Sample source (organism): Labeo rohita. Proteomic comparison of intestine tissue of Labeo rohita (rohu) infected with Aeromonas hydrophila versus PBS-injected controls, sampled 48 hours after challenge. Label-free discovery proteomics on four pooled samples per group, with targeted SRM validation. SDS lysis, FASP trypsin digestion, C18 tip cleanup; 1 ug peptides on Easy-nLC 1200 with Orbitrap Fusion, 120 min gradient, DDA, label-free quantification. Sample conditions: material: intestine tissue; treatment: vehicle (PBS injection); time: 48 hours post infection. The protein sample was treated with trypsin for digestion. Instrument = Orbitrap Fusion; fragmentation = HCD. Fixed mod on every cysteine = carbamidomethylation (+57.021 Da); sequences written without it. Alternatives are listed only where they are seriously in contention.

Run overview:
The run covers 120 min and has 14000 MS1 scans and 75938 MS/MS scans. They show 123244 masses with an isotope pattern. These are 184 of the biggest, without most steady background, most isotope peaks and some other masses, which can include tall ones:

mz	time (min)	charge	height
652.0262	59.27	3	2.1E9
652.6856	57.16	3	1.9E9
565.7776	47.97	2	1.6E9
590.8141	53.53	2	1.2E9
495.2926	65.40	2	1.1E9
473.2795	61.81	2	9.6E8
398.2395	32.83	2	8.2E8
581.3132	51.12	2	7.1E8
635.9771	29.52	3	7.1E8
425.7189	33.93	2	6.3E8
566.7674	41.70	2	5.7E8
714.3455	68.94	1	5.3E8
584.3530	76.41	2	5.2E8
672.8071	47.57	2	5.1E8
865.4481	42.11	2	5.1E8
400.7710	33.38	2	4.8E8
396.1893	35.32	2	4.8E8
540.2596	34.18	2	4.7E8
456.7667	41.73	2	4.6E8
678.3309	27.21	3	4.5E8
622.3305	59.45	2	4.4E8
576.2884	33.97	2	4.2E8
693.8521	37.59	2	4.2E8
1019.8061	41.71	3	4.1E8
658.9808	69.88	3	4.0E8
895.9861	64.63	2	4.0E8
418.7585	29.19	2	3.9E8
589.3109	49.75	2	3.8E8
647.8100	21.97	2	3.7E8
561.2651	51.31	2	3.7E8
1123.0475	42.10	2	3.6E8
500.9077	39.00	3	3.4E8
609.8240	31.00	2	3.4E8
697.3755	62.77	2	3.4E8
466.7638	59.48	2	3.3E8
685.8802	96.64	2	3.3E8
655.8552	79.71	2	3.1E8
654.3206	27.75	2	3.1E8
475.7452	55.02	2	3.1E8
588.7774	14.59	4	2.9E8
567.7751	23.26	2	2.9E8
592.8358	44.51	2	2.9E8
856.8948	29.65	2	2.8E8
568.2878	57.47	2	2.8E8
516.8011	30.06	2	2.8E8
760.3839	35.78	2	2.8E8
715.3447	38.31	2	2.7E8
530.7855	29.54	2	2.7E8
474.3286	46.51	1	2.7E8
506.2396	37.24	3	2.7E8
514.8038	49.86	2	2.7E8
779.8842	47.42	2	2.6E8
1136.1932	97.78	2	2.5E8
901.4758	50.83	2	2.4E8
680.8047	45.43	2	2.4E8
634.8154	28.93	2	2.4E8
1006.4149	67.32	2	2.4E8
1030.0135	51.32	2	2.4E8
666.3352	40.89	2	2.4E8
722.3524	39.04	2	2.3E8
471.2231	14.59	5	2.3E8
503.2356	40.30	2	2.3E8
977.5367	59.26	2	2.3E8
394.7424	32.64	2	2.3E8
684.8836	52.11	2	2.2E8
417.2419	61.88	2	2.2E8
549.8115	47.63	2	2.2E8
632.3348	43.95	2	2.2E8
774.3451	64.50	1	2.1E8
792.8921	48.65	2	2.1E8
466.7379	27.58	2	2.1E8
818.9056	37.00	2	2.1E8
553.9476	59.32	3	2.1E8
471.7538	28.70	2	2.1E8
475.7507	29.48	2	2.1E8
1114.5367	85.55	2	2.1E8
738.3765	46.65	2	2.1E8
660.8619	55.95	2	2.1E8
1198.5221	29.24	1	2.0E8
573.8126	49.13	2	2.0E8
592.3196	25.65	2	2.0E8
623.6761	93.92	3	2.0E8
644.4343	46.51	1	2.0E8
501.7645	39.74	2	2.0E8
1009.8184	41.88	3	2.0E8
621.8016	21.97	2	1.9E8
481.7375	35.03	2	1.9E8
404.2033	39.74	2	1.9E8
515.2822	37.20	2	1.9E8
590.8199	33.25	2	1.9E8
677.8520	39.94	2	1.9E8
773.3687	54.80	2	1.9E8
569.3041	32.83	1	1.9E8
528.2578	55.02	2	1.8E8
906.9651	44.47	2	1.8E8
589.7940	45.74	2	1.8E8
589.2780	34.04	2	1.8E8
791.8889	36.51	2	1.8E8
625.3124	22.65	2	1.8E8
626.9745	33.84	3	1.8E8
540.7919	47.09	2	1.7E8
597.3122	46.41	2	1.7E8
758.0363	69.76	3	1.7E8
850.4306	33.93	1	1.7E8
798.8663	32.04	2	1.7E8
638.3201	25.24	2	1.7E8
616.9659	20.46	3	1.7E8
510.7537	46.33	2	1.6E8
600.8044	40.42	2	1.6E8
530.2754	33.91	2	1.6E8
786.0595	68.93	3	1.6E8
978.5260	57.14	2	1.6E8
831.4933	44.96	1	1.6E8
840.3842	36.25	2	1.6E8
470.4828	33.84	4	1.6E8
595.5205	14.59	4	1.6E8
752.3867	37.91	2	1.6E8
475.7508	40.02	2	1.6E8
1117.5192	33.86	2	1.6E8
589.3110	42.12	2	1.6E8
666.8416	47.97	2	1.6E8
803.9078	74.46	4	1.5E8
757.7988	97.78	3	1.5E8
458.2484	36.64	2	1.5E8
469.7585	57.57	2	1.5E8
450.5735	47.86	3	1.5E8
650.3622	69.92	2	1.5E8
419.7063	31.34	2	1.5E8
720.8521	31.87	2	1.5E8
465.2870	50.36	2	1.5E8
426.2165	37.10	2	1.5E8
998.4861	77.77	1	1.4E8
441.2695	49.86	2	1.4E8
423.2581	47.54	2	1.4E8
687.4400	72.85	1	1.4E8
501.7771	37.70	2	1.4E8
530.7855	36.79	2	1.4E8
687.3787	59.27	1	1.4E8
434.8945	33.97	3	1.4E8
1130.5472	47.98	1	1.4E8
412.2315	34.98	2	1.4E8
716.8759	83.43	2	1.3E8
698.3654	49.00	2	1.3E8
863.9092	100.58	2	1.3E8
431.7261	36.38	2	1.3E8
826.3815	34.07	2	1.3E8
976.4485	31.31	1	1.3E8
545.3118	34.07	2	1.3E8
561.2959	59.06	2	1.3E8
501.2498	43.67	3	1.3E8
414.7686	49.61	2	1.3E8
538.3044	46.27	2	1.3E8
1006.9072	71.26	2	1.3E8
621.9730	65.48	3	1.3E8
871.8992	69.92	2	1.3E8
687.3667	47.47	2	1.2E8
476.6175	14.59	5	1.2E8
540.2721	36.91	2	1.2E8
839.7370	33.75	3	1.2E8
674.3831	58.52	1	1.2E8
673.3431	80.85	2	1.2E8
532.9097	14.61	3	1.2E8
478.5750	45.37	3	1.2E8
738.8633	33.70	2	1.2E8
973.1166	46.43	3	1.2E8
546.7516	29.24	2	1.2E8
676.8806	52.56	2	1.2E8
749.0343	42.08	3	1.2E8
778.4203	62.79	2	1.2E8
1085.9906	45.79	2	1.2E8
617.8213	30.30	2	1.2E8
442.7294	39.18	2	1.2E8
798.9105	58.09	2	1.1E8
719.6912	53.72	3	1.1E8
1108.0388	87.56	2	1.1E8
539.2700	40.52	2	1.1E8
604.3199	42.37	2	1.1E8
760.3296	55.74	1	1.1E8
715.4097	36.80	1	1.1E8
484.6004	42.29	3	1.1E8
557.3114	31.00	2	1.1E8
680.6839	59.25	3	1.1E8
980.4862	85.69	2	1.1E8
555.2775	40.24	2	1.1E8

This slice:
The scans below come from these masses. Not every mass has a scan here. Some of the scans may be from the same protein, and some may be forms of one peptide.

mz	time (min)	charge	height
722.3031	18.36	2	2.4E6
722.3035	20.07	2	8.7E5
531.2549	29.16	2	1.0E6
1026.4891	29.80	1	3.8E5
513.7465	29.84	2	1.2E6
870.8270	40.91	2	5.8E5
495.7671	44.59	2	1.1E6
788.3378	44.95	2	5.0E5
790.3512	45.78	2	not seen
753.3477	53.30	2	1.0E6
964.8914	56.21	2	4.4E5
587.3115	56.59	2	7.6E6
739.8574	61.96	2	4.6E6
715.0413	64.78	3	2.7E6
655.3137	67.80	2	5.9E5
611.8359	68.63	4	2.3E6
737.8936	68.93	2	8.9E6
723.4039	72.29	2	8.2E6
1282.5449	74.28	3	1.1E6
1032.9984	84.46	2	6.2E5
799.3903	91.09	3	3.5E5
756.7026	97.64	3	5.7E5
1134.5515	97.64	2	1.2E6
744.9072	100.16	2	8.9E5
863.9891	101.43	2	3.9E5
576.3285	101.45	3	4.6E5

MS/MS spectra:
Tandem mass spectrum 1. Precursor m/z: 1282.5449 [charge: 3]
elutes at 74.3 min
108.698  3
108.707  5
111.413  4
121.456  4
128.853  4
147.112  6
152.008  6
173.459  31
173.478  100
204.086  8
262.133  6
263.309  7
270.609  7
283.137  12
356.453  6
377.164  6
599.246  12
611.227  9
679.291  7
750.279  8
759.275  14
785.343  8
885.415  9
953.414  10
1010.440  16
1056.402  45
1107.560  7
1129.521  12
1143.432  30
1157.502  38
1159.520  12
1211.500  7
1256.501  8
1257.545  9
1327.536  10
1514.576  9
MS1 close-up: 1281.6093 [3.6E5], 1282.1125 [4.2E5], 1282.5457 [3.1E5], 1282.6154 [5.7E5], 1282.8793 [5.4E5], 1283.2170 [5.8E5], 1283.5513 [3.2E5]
Rank 1: AGQGHCITGAGFPGQFASEGVDDEEALSPEACYECK via the M+1 peak
Conf.: very likely, 90%
Source protein: Fibrillin-2-like protein (ROHU_007003, A0A498MW06)
What each peak is: y8+ = 1056.402, b12+ = 1157.502, y9+ = 1143.432, b11+ = 1010.440, y5+ = 759.275, int(PGQ) = 283.137, y4+ = 599.246, b10+ = 953.414, b6+ = 611.227, y10+ = 1256.501, b16-NH3++ = 785.343, y1+ = 147.112

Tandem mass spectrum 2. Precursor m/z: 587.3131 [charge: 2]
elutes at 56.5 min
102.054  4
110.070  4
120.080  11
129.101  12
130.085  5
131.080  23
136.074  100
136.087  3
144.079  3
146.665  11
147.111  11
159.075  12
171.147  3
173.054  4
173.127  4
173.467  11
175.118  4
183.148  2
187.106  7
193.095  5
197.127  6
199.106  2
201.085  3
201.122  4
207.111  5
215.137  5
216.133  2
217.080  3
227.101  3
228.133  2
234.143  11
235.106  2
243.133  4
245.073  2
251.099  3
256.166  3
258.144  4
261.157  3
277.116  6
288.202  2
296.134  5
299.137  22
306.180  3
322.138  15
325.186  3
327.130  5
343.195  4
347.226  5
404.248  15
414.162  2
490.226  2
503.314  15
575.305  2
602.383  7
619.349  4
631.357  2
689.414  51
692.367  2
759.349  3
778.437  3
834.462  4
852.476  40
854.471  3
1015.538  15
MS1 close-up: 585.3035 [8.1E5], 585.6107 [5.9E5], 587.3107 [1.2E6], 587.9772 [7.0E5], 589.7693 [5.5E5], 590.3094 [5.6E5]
Rank 1: SAYYSVVGLSK
Conf.: near certain, 99%
Source protein: Dolichyl-diphosphooligosaccharide--protein glycosyltransferase subunit 2 (H4Q32_023586, A0ABQ8M8V6)
What each peak is: imm. Y = 136.074, y7+ = 689.414, y8+ = 852.476, a2+ = 131.080, int(YY-CO) = 299.137, b3+ = 322.138, y4+ = 404.248, y5+ = 503.314, y9+ = 1015.538, y1-H2O+ = 129.101, b2+ = 159.075, y1+ = 147.111, y2+ = 234.143, y6+ = 602.383, int(SV) = 187.106, int(YY) = 327.130, y1-NH3+ = 130.085, int(AY-CO) = 207.111, y3+ = 347.226, y8-H2O+ = 834.462, int(GLS) = 258.144, int(SVVG) = 343.195, int(LS) = 201.122, int(LS-CO) = 173.127, int(VVG) = 256.166, int(YS) = 251.099, int(AY) = 235.106, y2-H2O+ = 216.133, int(YYS) = 414.162

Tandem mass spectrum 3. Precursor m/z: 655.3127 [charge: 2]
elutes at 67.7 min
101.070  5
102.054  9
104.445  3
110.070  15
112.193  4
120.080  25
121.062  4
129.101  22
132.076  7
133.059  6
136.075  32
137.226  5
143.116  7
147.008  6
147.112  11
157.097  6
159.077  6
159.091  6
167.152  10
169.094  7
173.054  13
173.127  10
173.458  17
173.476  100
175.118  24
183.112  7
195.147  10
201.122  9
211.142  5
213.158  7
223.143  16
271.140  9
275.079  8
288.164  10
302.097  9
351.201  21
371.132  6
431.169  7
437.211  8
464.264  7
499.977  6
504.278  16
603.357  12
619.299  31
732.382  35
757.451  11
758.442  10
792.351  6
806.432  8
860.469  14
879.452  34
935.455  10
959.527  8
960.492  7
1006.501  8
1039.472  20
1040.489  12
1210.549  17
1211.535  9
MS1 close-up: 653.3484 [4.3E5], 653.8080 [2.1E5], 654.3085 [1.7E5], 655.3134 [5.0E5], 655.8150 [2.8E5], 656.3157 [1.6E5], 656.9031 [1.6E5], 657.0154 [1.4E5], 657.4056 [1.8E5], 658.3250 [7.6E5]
Rank 1: VGNCFLDTLDR
Conf.: near certain, 99%
Source protein: Fibrillin-2-like protein (ROHU_007003, A0A498MW06)
What each peak is: y6+ = 732.382, y7+ = 879.452, y5+ = 619.299, imm. F = 120.080, y1+ = 175.118, a2+ = 129.101, y8+ = 1039.472, y10+ = 1210.549, y4+ = 504.278, b3+ = 271.140, b4+ = 431.169, b2+ = 157.097

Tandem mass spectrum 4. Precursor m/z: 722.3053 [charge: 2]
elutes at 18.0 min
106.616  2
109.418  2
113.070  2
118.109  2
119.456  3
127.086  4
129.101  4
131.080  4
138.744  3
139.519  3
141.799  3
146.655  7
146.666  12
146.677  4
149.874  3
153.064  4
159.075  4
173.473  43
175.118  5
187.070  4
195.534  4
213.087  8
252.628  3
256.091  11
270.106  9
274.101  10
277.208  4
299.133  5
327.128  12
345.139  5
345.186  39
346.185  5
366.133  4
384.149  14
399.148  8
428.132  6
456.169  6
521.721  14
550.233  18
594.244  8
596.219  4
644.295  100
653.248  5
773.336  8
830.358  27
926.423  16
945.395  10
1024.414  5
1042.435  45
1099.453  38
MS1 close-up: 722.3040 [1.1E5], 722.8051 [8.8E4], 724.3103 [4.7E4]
Rank 1: NTEGSYLCSCPR
Conf.: likely, 75%
Source protein: Fibrillin-2-like protein (ROHU_007003, A0A498MW06), if the peptide is right
What each peak is: y8+ = 1042.435, y9+ = 1099.453, y9++ = 550.233, b4-H2O+ = 384.149, y8++ = 521.721, b3-H2O+ = 327.128, int(EGS-H2O) = 256.091, int(EGS) = 274.101, y1+ = 175.118, b3+ = 345.139, y8-H2O+ = 1024.414

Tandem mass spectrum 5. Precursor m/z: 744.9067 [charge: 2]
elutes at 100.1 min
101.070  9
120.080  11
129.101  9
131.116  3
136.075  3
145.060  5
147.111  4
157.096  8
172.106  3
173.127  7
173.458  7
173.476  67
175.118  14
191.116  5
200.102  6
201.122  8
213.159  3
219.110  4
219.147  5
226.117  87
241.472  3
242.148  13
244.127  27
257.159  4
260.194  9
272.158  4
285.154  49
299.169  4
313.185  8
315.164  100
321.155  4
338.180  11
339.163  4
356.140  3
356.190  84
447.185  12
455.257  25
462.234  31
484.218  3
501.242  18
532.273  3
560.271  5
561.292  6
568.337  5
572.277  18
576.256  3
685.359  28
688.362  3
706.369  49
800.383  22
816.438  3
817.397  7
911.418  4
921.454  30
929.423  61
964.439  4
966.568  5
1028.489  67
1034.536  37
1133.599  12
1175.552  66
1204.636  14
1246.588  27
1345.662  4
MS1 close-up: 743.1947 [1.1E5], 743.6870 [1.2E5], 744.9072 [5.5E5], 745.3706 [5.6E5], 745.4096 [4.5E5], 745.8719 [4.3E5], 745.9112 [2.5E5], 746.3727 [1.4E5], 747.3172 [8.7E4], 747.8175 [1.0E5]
Rank 1: (+43.01)-LQAVLSQPFSDLK
Conf.: very likely, 90%
Source protein: Dolichyl-diphosphooligosaccharide--protein glycosyltransferase subunit 2 (H4Q32_023586, A0ABQ8M8V6)
What each peak is: b3+ = 356.190, y6+ = 706.369, b2+ = 285.154, y9+ = 1034.536, y8+ = 921.454, b4+ = 455.257, y11+ = 1204.636, int(PFSD) = 447.185, y10+ = 1133.599, imm. F = 120.080, b3-H2O+ = 338.180, imm. Q = 101.070, a1+ = 129.101, y2+ = 260.194, b1+ = 157.096, y7-NH3+ = 817.397, b5+ = 568.337, y1+ = 147.111, int(QAV) = 299.169, a2+ = 257.159, b3-NH3+ = 339.163, y6-H2O+ = 688.362

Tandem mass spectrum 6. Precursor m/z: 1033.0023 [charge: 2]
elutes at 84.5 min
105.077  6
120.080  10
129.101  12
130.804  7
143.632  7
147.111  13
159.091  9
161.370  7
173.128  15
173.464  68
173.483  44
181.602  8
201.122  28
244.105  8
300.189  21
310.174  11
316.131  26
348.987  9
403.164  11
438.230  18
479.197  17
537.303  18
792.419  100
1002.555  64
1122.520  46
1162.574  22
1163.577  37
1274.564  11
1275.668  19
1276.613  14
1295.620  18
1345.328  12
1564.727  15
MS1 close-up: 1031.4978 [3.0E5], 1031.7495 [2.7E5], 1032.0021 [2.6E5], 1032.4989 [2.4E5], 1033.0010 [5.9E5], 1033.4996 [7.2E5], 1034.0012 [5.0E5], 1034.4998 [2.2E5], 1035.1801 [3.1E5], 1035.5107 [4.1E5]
Rank 1: GWGSLCELCPLPGTVQYK
Conf.: near certain, 99%
Source protein: Fibrillin-2-like protein (ROHU_007003, A0A498MW06)
What each peak is: y7+ = 792.419, y9+ = 1002.555, int(SL) = 201.122, y10+ = 1162.574, y11+ = 1275.668, y3+ = 438.230, y4+ = 537.303, y13+ = 1564.727, int(SL-CO) = 173.128, y1+ = 147.111, y1-H2O+ = 129.101, int(LCE) = 403.164, y2+ = 310.174, imm. W = 159.091, b2+ = 244.105

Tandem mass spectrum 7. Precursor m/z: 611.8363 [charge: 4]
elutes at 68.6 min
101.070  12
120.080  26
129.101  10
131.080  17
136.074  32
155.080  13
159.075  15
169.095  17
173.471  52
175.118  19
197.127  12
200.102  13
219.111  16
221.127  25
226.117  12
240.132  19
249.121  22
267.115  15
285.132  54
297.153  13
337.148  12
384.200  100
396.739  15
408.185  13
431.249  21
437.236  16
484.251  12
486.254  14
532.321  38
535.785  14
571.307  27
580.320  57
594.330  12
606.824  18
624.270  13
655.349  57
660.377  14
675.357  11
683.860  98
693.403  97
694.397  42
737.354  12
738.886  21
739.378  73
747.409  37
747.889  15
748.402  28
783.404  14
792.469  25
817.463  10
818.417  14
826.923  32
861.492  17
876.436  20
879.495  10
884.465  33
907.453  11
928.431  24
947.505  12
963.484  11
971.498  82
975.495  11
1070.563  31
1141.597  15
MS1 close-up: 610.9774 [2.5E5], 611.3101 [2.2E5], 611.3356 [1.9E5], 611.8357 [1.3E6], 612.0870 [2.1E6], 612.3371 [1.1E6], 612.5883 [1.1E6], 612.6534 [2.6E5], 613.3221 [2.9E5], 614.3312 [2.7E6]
Rank 1: FHVPVIVSAQGPAAVSHSQPFLR
Conf.: near certain, 99%
Source protein: Dolichyl-diphosphooligosaccharide--protein glycosyltransferase subunit 2 (H4Q32_023586, A0ABQ8M8V6)
What each peak is: b3+ = 384.200, y13++ = 683.860, b6+ = 693.403, y8+ = 971.498, y14-NH3++ = 739.378, b5+ = 580.320, y12++ = 655.349, b2+ = 285.132, y4+ = 532.321, y6+ = 747.409, y7+ = 884.465, y16++ = 826.923, y9+ = 1070.563, y10++ = 571.307, imm. F = 120.080, b7+ = 792.469, b8-H2O++ = 431.249, y14-H2O++ = 738.886, int(PAA) = 240.132, y1+ = 175.118, y11++ = 606.824, b8-H2O+ = 861.492, int(SA-CO) = 131.080, int(PA) = 169.095, y12+++ = 437.236, y14++ = 747.889, b7++ = 396.739, int(SA) = 159.075, y10+ = 1141.597, y8++ = 486.254, y15++ = 783.404, y9++ = 535.785, y5+ = 660.377, int(GPAA) = 297.153, int(AQ) = 200.102, int(GP) = 155.080, int(QP) = 226.117, int(VP) = 197.127, imm. Q = 101.070, b8+ = 879.495

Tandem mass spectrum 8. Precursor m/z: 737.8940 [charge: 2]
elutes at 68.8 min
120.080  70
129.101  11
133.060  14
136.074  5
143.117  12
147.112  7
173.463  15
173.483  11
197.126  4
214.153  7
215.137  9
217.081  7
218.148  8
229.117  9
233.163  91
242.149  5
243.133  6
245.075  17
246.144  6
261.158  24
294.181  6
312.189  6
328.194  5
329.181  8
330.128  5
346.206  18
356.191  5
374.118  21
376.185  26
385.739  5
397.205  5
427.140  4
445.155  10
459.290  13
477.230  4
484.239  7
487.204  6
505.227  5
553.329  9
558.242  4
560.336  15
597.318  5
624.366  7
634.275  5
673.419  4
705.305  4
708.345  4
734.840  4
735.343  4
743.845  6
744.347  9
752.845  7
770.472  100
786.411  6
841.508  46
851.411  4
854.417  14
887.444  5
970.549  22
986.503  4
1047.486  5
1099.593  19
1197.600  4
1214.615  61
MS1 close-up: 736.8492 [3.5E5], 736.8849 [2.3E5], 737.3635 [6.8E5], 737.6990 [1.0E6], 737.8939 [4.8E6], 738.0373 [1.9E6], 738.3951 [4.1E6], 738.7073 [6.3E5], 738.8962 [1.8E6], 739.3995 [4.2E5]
Rank 1: FLDEEAPLTIQAK
Conf.: near certain, 99%
Source protein: Dolichyl-diphosphooligosaccharide--protein glycosyltransferase subunit 2 (H4Q32_023586, A0ABQ8M8V6)
What each peak is: y7+ = 770.472, a2+ = 233.163, imm. F = 120.080, y11+ = 1214.615, y8+ = 841.508, b3+ = 376.185, b2+ = 261.158, y9+ = 970.549, int(DEE) = 374.118, y10+ = 1099.593, y3+ = 346.206, int(DE) = 245.075, y5+ = 560.336, y4+ = 459.290, y1-H2O+ = 129.101, int(DEEA) = 445.155, int(LD) = 229.117, int(PLTIQ) = 553.329, int(LT) = 215.137, y2+ = 218.148, y3-NH3+ = 329.181, int(PLTIQA) = 624.366, int(DE-CO) = 217.081, int(IQ-CO) = 214.153, y1+ = 147.112, int(PLT-H2O) = 294.181, int(PLT) = 312.189, y3-H2O+ = 328.194, y7++ = 385.739, int(IQ) = 242.149, b4+ = 505.227, int(EEA) = 330.128, y11-NH3+ = 1197.600, int(LT-H2O) = 197.126, y6+ = 673.419, a4+ = 477.230, b6+ = 705.305

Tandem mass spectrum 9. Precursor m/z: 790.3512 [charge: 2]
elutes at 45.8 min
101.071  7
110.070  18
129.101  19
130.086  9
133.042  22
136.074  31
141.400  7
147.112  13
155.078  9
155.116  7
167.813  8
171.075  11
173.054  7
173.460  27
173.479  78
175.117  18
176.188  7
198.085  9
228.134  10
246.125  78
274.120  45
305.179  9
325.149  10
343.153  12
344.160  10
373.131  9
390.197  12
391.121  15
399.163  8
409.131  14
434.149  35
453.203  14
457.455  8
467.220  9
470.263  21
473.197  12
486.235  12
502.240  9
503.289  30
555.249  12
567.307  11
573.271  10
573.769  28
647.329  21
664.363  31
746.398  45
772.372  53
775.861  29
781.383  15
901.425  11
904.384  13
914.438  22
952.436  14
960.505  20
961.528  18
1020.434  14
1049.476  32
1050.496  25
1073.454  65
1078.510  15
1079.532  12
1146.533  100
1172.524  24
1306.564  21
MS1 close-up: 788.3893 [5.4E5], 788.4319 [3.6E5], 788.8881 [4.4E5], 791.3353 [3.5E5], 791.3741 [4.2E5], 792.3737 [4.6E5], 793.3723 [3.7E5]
Rank 1: CICPPGYEVQNDK
Conf.: likely, 75%
Source protein: Fibrillin-2-like protein (ROHU_007003, A0A498MW06), if the peptide is right
What each peak is: y10+ = 1146.533, a2+ = 246.125, b2+ = 274.120, b3+ = 434.149, y9+ = 1049.476, imm. Y = 136.074, y10++ = 573.769, a1+ = 133.042, y11+ = 1306.564, y1-H2O+ = 129.101, y8+ = 952.436, y1+ = 147.112, y1-NH3+ = 130.086, imm. Q = 101.071

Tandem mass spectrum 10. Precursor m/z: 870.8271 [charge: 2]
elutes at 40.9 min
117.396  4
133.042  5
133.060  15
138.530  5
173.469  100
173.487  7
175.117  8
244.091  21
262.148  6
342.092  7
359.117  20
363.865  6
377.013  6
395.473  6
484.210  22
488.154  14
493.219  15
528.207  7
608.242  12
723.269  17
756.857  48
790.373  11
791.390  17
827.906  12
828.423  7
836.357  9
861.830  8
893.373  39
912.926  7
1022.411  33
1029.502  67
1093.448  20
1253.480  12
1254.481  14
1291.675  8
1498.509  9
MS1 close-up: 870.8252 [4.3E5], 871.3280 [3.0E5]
Rank 1: DQDECAEGLDDCASR
Conf.: near certain, 99%
Source protein: Fibrillin-2-like protein (ROHU_007003, A0A498MW06)
What each peak is: y8+ = 893.373, y9+ = 1022.411, b2+ = 244.091, b3+ = 359.117, y10+ = 1093.448, y6+ = 723.269, y4+ = 493.219, b4+ = 488.154, y11+ isotope = 1254.481, y5+ = 608.242, y11+ = 1253.480, y7+ = 836.357, y1+ = 175.117, b3-NH3+ = 342.092, y2+ = 262.148, imm. C(cam) = 133.042

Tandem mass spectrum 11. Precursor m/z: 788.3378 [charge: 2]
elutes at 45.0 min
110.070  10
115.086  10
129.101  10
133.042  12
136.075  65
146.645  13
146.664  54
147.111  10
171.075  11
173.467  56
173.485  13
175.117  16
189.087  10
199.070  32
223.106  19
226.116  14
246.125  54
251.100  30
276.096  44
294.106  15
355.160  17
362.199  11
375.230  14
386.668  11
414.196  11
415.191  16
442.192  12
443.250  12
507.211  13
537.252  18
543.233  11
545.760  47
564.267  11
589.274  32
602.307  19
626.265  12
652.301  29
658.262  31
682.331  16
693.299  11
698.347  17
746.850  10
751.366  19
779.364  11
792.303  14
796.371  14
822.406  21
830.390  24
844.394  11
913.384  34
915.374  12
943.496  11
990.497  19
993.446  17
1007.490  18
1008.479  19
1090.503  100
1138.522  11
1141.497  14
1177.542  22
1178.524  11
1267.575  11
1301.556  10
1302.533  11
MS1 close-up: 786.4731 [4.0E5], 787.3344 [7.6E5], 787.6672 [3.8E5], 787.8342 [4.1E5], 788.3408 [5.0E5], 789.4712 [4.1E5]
Rank 1: CICNIGYESDASGK via the M+2 peak
Conf.: likely, 65%
Source protein: Fibrillin-2-like protein (ROHU_007003, A0A498MW06), if the peptide is right
What each peak is: imm. Y = 136.075, a2+ = 246.125, y9+ = 913.384, a1+ = 133.042, y4+ = 362.199, y6+ = 564.267, y7+ = 693.299, y1-H2O+ = 129.101, y1+ = 147.111

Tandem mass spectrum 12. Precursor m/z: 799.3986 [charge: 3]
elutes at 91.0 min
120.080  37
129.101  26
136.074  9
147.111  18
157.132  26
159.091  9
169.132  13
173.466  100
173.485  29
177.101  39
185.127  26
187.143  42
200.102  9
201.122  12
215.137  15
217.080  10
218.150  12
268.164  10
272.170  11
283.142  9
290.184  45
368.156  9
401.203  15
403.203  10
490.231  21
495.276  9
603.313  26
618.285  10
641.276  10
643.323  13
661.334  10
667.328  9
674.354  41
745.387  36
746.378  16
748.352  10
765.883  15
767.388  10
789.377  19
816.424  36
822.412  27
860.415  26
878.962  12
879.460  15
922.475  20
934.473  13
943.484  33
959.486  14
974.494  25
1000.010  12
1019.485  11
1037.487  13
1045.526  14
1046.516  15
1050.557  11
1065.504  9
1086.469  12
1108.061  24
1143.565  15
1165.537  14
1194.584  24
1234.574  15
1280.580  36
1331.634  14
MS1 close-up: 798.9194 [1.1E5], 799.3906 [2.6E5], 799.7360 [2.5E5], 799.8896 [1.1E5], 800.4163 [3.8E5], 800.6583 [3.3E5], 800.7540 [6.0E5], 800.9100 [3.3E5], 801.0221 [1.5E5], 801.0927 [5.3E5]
Rank 1: KSWESLSEAFSVASAAAALSNNR
Conf.: very likely, 90%
Source protein: Dolichyl-diphosphooligosaccharide--protein glycosyltransferase subunit 2 (H4Q32_023586, A0ABQ8M8V6)
What each peak is: y6+ = 674.354, imm. F = 120.080, y7+ = 745.387, y8+ = 816.424, y5+ = 603.313, y10+ = 974.494, y4+ = 490.231, b11-H2O+ = 1234.574, b10+ = 1165.537, y11+ = 1045.526, y3+ = 403.203, b5+ = 618.285, imm. W = 159.091, b12-H2O++ = 667.328

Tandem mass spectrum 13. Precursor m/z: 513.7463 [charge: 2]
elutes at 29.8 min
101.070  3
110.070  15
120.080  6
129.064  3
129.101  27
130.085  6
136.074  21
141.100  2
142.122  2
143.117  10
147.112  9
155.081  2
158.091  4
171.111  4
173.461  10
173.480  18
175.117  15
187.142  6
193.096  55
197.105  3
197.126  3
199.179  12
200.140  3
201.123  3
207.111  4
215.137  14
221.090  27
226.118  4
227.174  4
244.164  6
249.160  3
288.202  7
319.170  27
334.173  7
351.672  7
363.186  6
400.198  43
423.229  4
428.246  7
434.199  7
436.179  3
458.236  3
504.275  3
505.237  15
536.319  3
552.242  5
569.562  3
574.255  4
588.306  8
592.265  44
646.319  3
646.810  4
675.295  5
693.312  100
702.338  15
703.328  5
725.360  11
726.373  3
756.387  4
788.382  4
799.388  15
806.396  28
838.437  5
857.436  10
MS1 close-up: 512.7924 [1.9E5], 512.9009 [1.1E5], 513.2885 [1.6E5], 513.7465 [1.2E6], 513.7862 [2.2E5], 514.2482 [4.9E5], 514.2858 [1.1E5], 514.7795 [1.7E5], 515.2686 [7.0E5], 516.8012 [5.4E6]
Rank 1: GYITSADGSR
Conf.: near certain, 99%
Source protein: Fibrillin-2-like protein (ROHU_007003, A0A498MW06)
What each peak is: y7+ = 693.312, a2+ = 193.096, y6+ = 592.265, y8+ = 806.396, b2+ = 221.090, y3+ = 319.170, imm. Y = 136.074, y1+ = 175.117, y5+ = 505.237, int(IT) = 215.137, b3+ = 334.173, y4+ = 434.199, int(IT-CO) = 187.142, y7-H2O+ = 675.295, y8-H2O+ = 788.382, y1-NH3+ = 158.091, y6-H2O+ = 574.255, int(IT-H2O) = 197.126

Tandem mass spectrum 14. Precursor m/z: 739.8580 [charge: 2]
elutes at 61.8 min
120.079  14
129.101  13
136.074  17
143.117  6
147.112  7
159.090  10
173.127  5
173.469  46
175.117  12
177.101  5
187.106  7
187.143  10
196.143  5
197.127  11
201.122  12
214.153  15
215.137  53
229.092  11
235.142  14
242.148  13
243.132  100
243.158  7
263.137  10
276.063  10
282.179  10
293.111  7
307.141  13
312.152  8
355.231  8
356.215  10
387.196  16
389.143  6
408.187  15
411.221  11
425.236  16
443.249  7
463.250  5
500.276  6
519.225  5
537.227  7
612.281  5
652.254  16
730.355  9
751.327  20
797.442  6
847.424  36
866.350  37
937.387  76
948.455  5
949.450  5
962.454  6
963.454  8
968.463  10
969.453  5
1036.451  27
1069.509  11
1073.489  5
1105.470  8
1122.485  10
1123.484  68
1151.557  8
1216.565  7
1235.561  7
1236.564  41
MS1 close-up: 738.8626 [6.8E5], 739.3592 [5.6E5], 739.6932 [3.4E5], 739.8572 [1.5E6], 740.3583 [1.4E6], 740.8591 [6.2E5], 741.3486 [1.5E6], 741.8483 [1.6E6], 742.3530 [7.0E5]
Rank 1: LEISVADVDETCK
Conf.: near certain, 99%
Source protein: Dolichyl-diphosphooligosaccharide--protein glycosyltransferase subunit 2 (H4Q32_023586, A0ABQ8M8V6)
What each peak is: b2+ = 243.132, y8+ = 937.387, y10+ = 1123.484, a2+ = 215.137, y11+ = 1236.564, y7+ = 866.350, y9+ = 1036.451, y6+ = 751.327, b4-H2O+ = 425.236, y5+ = 652.254, y3+ = 408.187, y1-H2O+ = 129.101, y2+ = 307.141, int(IS) = 201.122, b3+ = 356.215, y10-H2O+ = 1105.470, y1+ = 147.112, y4+ = 537.227, int(SV) = 187.106, b4+ = 443.249, int(IS-CO) = 173.127

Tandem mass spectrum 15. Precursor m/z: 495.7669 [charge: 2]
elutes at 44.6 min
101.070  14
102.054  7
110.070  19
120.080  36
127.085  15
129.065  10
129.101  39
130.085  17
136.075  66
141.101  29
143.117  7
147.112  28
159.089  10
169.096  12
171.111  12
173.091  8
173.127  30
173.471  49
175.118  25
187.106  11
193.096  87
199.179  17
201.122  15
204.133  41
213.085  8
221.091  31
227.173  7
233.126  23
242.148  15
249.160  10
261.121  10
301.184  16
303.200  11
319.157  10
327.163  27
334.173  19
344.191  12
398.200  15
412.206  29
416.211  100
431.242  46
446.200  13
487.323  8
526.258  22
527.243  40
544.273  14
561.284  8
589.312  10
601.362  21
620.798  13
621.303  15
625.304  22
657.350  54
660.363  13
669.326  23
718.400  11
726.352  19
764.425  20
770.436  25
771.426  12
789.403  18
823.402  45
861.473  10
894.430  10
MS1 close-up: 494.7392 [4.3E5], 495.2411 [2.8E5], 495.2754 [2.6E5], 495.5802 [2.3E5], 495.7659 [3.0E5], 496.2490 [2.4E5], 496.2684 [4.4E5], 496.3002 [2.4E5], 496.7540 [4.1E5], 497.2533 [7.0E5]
Rank 1: GYILQPDGK
Conf.: near certain, 99%
Source protein: Fibrillin-2-like protein (ROHU_007003, A0A498MW06)
What each peak is: y4+ = 416.211, a2+ = 193.096, imm. Y = 136.075, y6+ = 657.350, y2+ = 204.133, y5-NH3+ = 527.243, y1-H2O+ = 129.101, b2+ = 221.091, y1+ = 147.112, y7+ = 770.436, y5-H2O+ = 526.258, b3+ = 334.173, int(IL-CO) = 199.179, y1-NH3+ = 130.085, int(LQ) = 242.148, y4-H2O+ = 398.200, imm. Q = 101.070, y5+ = 544.273, y2-NH3+ = 187.106, y3+ = 319.157, int(PD) = 213.085, int(IL) = 227.173

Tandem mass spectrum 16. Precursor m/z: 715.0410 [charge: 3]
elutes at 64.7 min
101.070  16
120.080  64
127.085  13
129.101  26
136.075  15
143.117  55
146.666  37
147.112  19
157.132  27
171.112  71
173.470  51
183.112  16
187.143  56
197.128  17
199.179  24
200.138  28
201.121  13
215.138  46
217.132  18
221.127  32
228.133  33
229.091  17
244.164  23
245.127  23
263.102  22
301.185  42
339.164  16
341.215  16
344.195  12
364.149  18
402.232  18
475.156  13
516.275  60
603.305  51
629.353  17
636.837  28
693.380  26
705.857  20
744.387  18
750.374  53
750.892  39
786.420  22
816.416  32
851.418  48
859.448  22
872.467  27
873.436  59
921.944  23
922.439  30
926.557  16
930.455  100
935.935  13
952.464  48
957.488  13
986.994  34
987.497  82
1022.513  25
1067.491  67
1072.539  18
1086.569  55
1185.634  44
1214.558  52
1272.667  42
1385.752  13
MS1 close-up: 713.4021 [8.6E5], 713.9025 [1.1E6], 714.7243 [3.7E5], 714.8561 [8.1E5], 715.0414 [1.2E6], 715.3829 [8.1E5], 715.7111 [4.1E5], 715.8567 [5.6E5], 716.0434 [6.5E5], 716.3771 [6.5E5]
Rank 1: VAINNMDLSVVDKDQSIGPK
Conf.: near certain, 99%
Source protein: Dolichyl-diphosphooligosaccharide--protein glycosyltransferase subunit 2 (H4Q32_023586, A0ABQ8M8V6)
What each peak is: y17++ = 930.455, y9+ = 987.497, b2+ = 171.112, y16++ = 873.436, y10+ = 1086.569, a2+ = 143.117, y11+ = 1185.634, y12+ = 1272.667, y3+ = 301.185, y14++ = 750.892, y18++ = 986.994, int(IN) = 228.133, y15++ = 816.416, y17-NH3++ isotope = 922.439, int(IN-CO) = 200.138, y12++ = 636.837, y8+ = 872.467, y1-H2O+ = 129.101, y13++ = 693.380, y19++ = 1022.513, y17-NH3++ = 921.944, y2+ = 244.164, y1+ = 147.112, y7+ = 744.387, int(NN) = 229.091, y6+ = 629.353, imm. Q = 101.070, int(LS-H2O) = 183.112, int(NNMD) = 475.156, int(LS) = 201.121, y13+ = 1385.752
Another precursor seems to contribute: LTFDTTFSPNTGK (2+, m/z 714.86): b2+ = 215.138, y5+ = 516.275, y6+ = 603.305, y7+ = 750.374, y8+ = 851.418, y9+ = 952.464, y10+ = 1067.491, y11+ = 1214.558

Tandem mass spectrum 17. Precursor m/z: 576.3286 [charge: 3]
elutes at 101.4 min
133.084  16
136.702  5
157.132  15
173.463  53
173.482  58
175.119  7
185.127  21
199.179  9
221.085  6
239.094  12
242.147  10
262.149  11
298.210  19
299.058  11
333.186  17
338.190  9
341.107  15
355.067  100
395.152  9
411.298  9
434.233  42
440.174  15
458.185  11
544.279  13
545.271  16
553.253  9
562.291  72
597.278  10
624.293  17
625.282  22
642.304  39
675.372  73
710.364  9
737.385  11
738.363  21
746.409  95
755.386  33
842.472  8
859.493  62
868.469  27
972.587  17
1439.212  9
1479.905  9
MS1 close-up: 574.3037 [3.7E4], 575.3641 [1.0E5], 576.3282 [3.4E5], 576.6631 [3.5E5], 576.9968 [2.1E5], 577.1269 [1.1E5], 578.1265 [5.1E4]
Rank 1: EDNVLAIILALQTASR
Conf.: near certain, 99%
Source protein: Dolichyl-diphosphooligosaccharide--protein glycosyltransferase subunit 2 (H4Q32_023586, A0ABQ8M8V6)
What each peak is: y7+ = 746.409, y6+ = 675.372, y5+ = 562.291, y8+ = 859.493, y4+ = 434.233, b6+ = 642.304, b7+ = 755.386, b8+ = 868.469, b6-NH3+ = 625.282, b7-NH3+ = 738.363, int(LA) = 185.127, int(LAI) = 298.210, b6-H2O+ = 624.293, y3+ = 333.186, b4-H2O+ = 440.174, b3-H2O+ = 341.107, int(LA-CO) = 157.132, y5-H2O+ = 544.279, y2+ = 262.149, b4+ = 458.185, int(LQ) = 242.147, y6++ = 338.190, b5-H2O+ = 553.253, y8-NH3+ = 842.472, y1+ = 175.119

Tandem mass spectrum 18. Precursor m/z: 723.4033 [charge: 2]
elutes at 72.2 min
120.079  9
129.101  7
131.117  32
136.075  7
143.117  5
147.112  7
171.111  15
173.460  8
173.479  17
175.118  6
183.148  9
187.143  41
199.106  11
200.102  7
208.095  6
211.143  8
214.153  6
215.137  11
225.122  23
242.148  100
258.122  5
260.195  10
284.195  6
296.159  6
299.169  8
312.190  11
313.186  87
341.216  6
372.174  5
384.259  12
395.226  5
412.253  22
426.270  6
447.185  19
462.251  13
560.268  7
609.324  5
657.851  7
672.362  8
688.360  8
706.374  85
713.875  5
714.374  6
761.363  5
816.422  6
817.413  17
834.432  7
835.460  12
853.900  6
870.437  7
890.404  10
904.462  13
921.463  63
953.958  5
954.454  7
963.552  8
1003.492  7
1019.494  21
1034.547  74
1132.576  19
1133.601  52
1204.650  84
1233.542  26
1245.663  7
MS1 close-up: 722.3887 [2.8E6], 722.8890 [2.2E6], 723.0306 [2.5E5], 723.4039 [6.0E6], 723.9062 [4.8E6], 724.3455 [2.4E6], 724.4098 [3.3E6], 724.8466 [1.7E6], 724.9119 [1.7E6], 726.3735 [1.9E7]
Compared with scan 5, the neutral mass is about 43.01 Da lighter. The peaks in common include that scan's y1+, y2+, y6+, y8+, y9+ and y11+. Moved by the same mass: that scan's b2+ to 242.148, b3+ to 313.186, b4+ to 412.253.
Rank 1: LQAVLSQPFSDLK
Conf.: near certain, 99%
Source protein: Dolichyl-diphosphooligosaccharide--protein glycosyltransferase subunit 2 (H4Q32_023586, A0ABQ8M8V6)
What each peak is: b2+ = 242.148, b3+ = 313.186, y6+ = 706.374, y11+ = 1204.650, y9+ = 1034.547, y8+ = 921.463, b2-NH3+ = 225.122, b4+ = 412.253, int(PFSD) = 447.185, int(AV) = 171.111, y4+ = 462.251, a4+ = 384.259, y2+ = 260.195, imm. F = 120.079, int(QAV) = 299.169, y6-H2O+ = 688.360, y1-H2O+ = 129.101, y7+ = 834.432, int(QA) = 200.102, int(PFSDL) = 560.268, y12-H2O++ = 657.851, y1+ = 147.112, y7-H2O+ = 816.422, b3-NH3+ = 296.159, a2+ = 214.153, int(AVL) = 284.195, y5+ = 609.324, int(AV-CO) = 143.117, b4-NH3+ = 395.226
Another precursor seems to contribute: TPILDSAVEETLR (2+, m/z 722.39): y1+ = 175.118, b2+ = 199.106, b3+ = 312.190, y9+ = 1019.494, y10+ = 1132.576, y11+ = 1245.663

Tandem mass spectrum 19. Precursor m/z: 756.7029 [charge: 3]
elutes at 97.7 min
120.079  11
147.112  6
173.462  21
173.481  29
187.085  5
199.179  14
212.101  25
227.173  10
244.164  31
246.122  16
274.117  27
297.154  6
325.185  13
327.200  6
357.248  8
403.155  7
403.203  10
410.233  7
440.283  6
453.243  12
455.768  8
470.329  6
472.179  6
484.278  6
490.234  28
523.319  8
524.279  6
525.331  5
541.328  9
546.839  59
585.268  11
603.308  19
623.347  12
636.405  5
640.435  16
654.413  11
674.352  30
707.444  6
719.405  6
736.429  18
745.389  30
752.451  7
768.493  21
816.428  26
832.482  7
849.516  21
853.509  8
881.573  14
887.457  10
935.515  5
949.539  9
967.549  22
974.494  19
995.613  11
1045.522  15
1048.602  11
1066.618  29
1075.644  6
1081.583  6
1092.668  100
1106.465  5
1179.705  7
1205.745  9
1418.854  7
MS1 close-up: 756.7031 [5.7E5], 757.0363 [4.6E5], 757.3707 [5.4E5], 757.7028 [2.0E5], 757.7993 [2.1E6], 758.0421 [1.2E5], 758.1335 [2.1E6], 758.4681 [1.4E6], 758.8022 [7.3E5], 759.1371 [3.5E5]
Relative to scan 12, this peptide measures about 128.09 Da lighter. Recurring here: that scan's y3+, y4+, y6+, y7+, y8+, y10+ and y11+.
Rank 1: SWESLSEAFSVASAAAALSNNR
Conf.: very likely, 90%
Source protein: Dolichyl-diphosphooligosaccharide--protein glycosyltransferase subunit 2 (H4Q32_023586, A0ABQ8M8V6)
What each peak is: y6+ = 674.352, y7+ = 745.389, y4+ = 490.234, b2+ = 274.117, y8+ = 816.428, y10+ = 974.494, a2+ = 246.122, y11+ = 1045.522, imm. F = 120.079, b5-H2O+ = 585.268, y9+ = 887.457, y3+ = 403.203, b3+ = 403.155, int(AAAL) = 327.200, b4-H2O+ = 472.179, b10-H2O+ = 1106.465

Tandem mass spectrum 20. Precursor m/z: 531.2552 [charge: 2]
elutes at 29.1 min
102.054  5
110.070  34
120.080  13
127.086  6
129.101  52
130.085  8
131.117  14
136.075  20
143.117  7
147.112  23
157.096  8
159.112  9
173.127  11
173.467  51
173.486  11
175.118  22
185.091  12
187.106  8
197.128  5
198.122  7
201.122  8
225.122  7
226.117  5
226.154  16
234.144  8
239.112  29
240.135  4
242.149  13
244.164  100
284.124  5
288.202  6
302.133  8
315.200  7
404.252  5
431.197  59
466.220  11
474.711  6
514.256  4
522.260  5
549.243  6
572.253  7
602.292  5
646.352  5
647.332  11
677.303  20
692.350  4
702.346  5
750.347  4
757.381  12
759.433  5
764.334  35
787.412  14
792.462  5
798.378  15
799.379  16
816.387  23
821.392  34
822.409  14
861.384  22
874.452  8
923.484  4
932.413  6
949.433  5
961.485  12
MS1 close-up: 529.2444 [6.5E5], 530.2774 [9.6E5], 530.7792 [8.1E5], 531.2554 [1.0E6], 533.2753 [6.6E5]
Rank 1: LSPSGACVDR
Conf.: very likely, 95%
Source protein: Fibrillin-2-like protein (ROHU_007003, A0A498MW06)
What each peak is: y8++ = 431.197, y7+ = 764.334, y8+ = 861.384, y1+ = 175.118, y6+ = 677.303, a2+ = 173.127, b2+ = 201.122, y5-NH3++ = 302.133, y9++ = 474.711, y4+ = 549.243

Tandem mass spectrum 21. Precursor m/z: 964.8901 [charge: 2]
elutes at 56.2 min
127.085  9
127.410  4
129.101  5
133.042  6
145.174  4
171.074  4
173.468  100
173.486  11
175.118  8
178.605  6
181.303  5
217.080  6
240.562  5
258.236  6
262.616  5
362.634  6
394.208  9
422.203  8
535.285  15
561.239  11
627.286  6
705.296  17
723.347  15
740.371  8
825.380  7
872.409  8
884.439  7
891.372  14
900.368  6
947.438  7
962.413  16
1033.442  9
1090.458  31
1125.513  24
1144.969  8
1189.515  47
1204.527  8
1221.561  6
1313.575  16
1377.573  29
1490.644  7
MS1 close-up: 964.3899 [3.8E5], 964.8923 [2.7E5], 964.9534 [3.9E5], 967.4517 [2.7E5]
Rank 1: SECCSTLGAAWGSPCER via the M+1 peak
Conf.: near certain, 99%
Source protein: Fibrillin-2-like protein (ROHU_007003, A0A498MW06)
What each peak is: y10+ = 1090.458, y6+ = 705.296, y8+ = 962.413, y7+ = 891.372, y4+ = 561.239, y9+ = 1033.442, y1+ = 175.118, imm. C(cam) = 133.042, b2+ = 217.080

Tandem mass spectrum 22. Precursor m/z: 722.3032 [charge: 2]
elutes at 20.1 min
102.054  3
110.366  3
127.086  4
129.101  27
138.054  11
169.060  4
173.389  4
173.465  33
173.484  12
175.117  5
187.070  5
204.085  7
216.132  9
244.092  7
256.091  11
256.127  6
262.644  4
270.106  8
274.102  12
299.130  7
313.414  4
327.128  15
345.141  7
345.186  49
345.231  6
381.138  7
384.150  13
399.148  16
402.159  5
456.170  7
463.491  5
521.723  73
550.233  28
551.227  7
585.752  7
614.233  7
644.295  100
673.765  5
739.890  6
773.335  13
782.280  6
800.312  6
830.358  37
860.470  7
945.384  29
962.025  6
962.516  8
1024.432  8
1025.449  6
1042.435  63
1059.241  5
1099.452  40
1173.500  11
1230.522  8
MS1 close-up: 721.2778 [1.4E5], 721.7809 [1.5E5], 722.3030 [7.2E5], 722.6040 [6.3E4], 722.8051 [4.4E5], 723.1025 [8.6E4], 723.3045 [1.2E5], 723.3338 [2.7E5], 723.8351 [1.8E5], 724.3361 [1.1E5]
Rank 1: NTEGSYLCSCPR
Conf.: very likely, 90%
Source protein: Fibrillin-2-like protein (ROHU_007003, A0A498MW06)
What each peak is: y8++ = 521.723, y8+ = 1042.435, y9+ = 1099.452, y9++ = 550.233, b3-H2O+ = 327.128, b4-H2O+ = 384.150, int(EGS) = 274.102, int(EGS-H2O) = 256.091, y8-H2O+ = 1024.432, b3+ = 345.141, b4+ = 402.159, y1+ = 175.117, imm. E = 102.054

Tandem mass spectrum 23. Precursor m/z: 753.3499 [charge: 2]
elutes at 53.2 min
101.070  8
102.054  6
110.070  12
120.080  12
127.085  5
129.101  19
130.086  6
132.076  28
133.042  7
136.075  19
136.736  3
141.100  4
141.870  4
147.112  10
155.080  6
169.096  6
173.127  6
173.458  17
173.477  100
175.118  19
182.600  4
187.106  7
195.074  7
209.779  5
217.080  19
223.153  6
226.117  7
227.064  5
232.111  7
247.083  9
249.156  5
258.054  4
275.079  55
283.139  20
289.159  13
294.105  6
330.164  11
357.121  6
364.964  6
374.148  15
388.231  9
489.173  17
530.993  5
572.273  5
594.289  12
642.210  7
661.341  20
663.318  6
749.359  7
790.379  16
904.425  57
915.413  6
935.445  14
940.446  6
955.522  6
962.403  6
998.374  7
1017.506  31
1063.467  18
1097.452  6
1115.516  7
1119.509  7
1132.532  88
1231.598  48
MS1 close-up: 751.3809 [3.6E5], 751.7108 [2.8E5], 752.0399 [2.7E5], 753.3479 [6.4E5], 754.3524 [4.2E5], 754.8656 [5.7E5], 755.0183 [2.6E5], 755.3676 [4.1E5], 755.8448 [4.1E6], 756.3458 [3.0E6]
Rank 1: NCVDINECLVNR
Conf.: very likely, 90%
Source protein: Fibrillin-2-like protein (ROHU_007003, A0A498MW06)
What each peak is: y9+ = 1132.532, y7+ = 904.425, b2+ = 275.079, y10+ = 1231.598, y8+ = 1017.506, y5+ = 661.341, y1+ = 175.118, b4+ = 489.173, y6+ = 790.379, b3+ = 374.148, y2+ = 289.159, a2+ = 247.083, y3+ = 388.231, y9-NH3+ = 1115.516, imm. C(cam) = 133.042, b3-NH3+ = 357.121, imm. E = 102.054, b2-NH3+ = 258.054

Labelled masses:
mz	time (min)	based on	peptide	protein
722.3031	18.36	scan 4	NTEGSYLCSCPR (uncertain)	Fibrillin-2-like protein (A0A498MW06), if the peptide is right
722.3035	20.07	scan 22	NTEGSYLCSCPR	Fibrillin-2-like protein (A0A498MW06)
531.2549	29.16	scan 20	LSPSGACVDR	Fibrillin-2-like protein (A0A498MW06)
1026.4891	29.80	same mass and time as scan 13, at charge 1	GYITSADGSR	Fibrillin-2-like protein (A0A498MW06)
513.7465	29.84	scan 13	GYITSADGSR	Fibrillin-2-like protein (A0A498MW06)
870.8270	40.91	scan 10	DQDECAEGLDDCASR	Fibrillin-2-like protein (A0A498MW06)
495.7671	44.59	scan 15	GYILQPDGK	Fibrillin-2-like protein (A0A498MW06)
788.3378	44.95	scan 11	CICNIGYESDASGK via the M+2 peak (uncertain)	Fibrillin-2-like protein (A0A498MW06), if the peptide is right
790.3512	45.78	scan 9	CICPPGYEVQNDK (uncertain)	Fibrillin-2-like protein (A0A498MW06), if the peptide is right
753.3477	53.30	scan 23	NCVDINECLVNR	Fibrillin-2-like protein (A0A498MW06)
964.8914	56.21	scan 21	SECCSTLGAAWGSPCER via the M+1 peak	Fibrillin-2-like protein (A0A498MW06)
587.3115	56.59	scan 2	SAYYSVVGLSK	Dolichyl-diphosphooligosaccharide--protein glycosyltransferase subunit 2 (A0ABQ8M8V6)
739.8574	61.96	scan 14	LEISVADVDETCK	Dolichyl-diphosphooligosaccharide--protein glycosyltransferase subunit 2 (A0ABQ8M8V6)
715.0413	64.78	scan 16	VAINNMDLSVVDKDQSIGPK	Dolichyl-diphosphooligosaccharide--protein glycosyltransferase subunit 2 (A0ABQ8M8V6)
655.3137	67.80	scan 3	VGNCFLDTLDR	Fibrillin-2-like protein (A0A498MW06)
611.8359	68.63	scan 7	FHVPVIVSAQGPAAVSHSQPFLR	Dolichyl-diphosphooligosaccharide--protein glycosyltransferase subunit 2 (A0ABQ8M8V6)
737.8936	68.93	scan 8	FLDEEAPLTIQAK	Dolichyl-diphosphooligosaccharide--protein glycosyltransferase subunit 2 (A0ABQ8M8V6)
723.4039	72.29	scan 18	LQAVLSQPFSDLK	Dolichyl-diphosphooligosaccharide--protein glycosyltransferase subunit 2 (A0ABQ8M8V6)
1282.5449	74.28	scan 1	AGQGHCITGAGFPGQFASEGVDDEEALSPEACYECK via the M+1 peak	Fibrillin-2-like protein (A0A498MW06)
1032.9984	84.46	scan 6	GWGSLCELCPLPGTVQYK	Fibrillin-2-like protein (A0A498MW06)
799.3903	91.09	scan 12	KSWESLSEAFSVASAAAALSNNR	Dolichyl-diphosphooligosaccharide--protein glycosyltransferase subunit 2 (A0ABQ8M8V6)
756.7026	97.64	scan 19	SWESLSEAFSVASAAAALSNNR	Dolichyl-diphosphooligosaccharide--protein glycosyltransferase subunit 2 (A0ABQ8M8V6)
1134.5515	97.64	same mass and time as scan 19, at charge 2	SWESLSEAFSVASAAAALSNNR	Dolichyl-diphosphooligosaccharide--protein glycosyltransferase subunit 2 (A0ABQ8M8V6)
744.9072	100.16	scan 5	(+43.01)-LQAVLSQPFSDLK	Dolichyl-diphosphooligosaccharide--protein glycosyltransferase subunit 2 (A0ABQ8M8V6)
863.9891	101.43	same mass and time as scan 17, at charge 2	EDNVLAIILALQTASR	Dolichyl-diphosphooligosaccharide--protein glycosyltransferase subunit 2 (A0ABQ8M8V6)
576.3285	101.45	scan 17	EDNVLAIILALQTASR	Dolichyl-diphosphooligosaccharide--protein glycosyltransferase subunit 2 (A0ABQ8M8V6)

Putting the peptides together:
- Scans 1, 3, 6, 10, 13, 15, 20, 21, 22 and 23: 10 peptides of Fibrillin-2-like protein (ROHU_007003, A0A498MW06). These scans cover residues 257-266, 708-719, 819-835, 1465-1475, 1773-1782, 2139-2153, 2279-2296, 2370-2390 and 2590-2625 of its 2770 residues. Scans 4, 9 and 11 may belong here too.
- Scans 2, 5, 7, 8, 12, 14, 16, 17, 18 and 19: 9 peptides of Dolichyl-diphosphooligosaccharide--protein glycosyltransferase subunit 2 (H4Q32_023586, A0ABQ8M8V6). These scans cover residues 36-72, 136-151, 225-270, 338-357 and 470-482 of its 620 residues.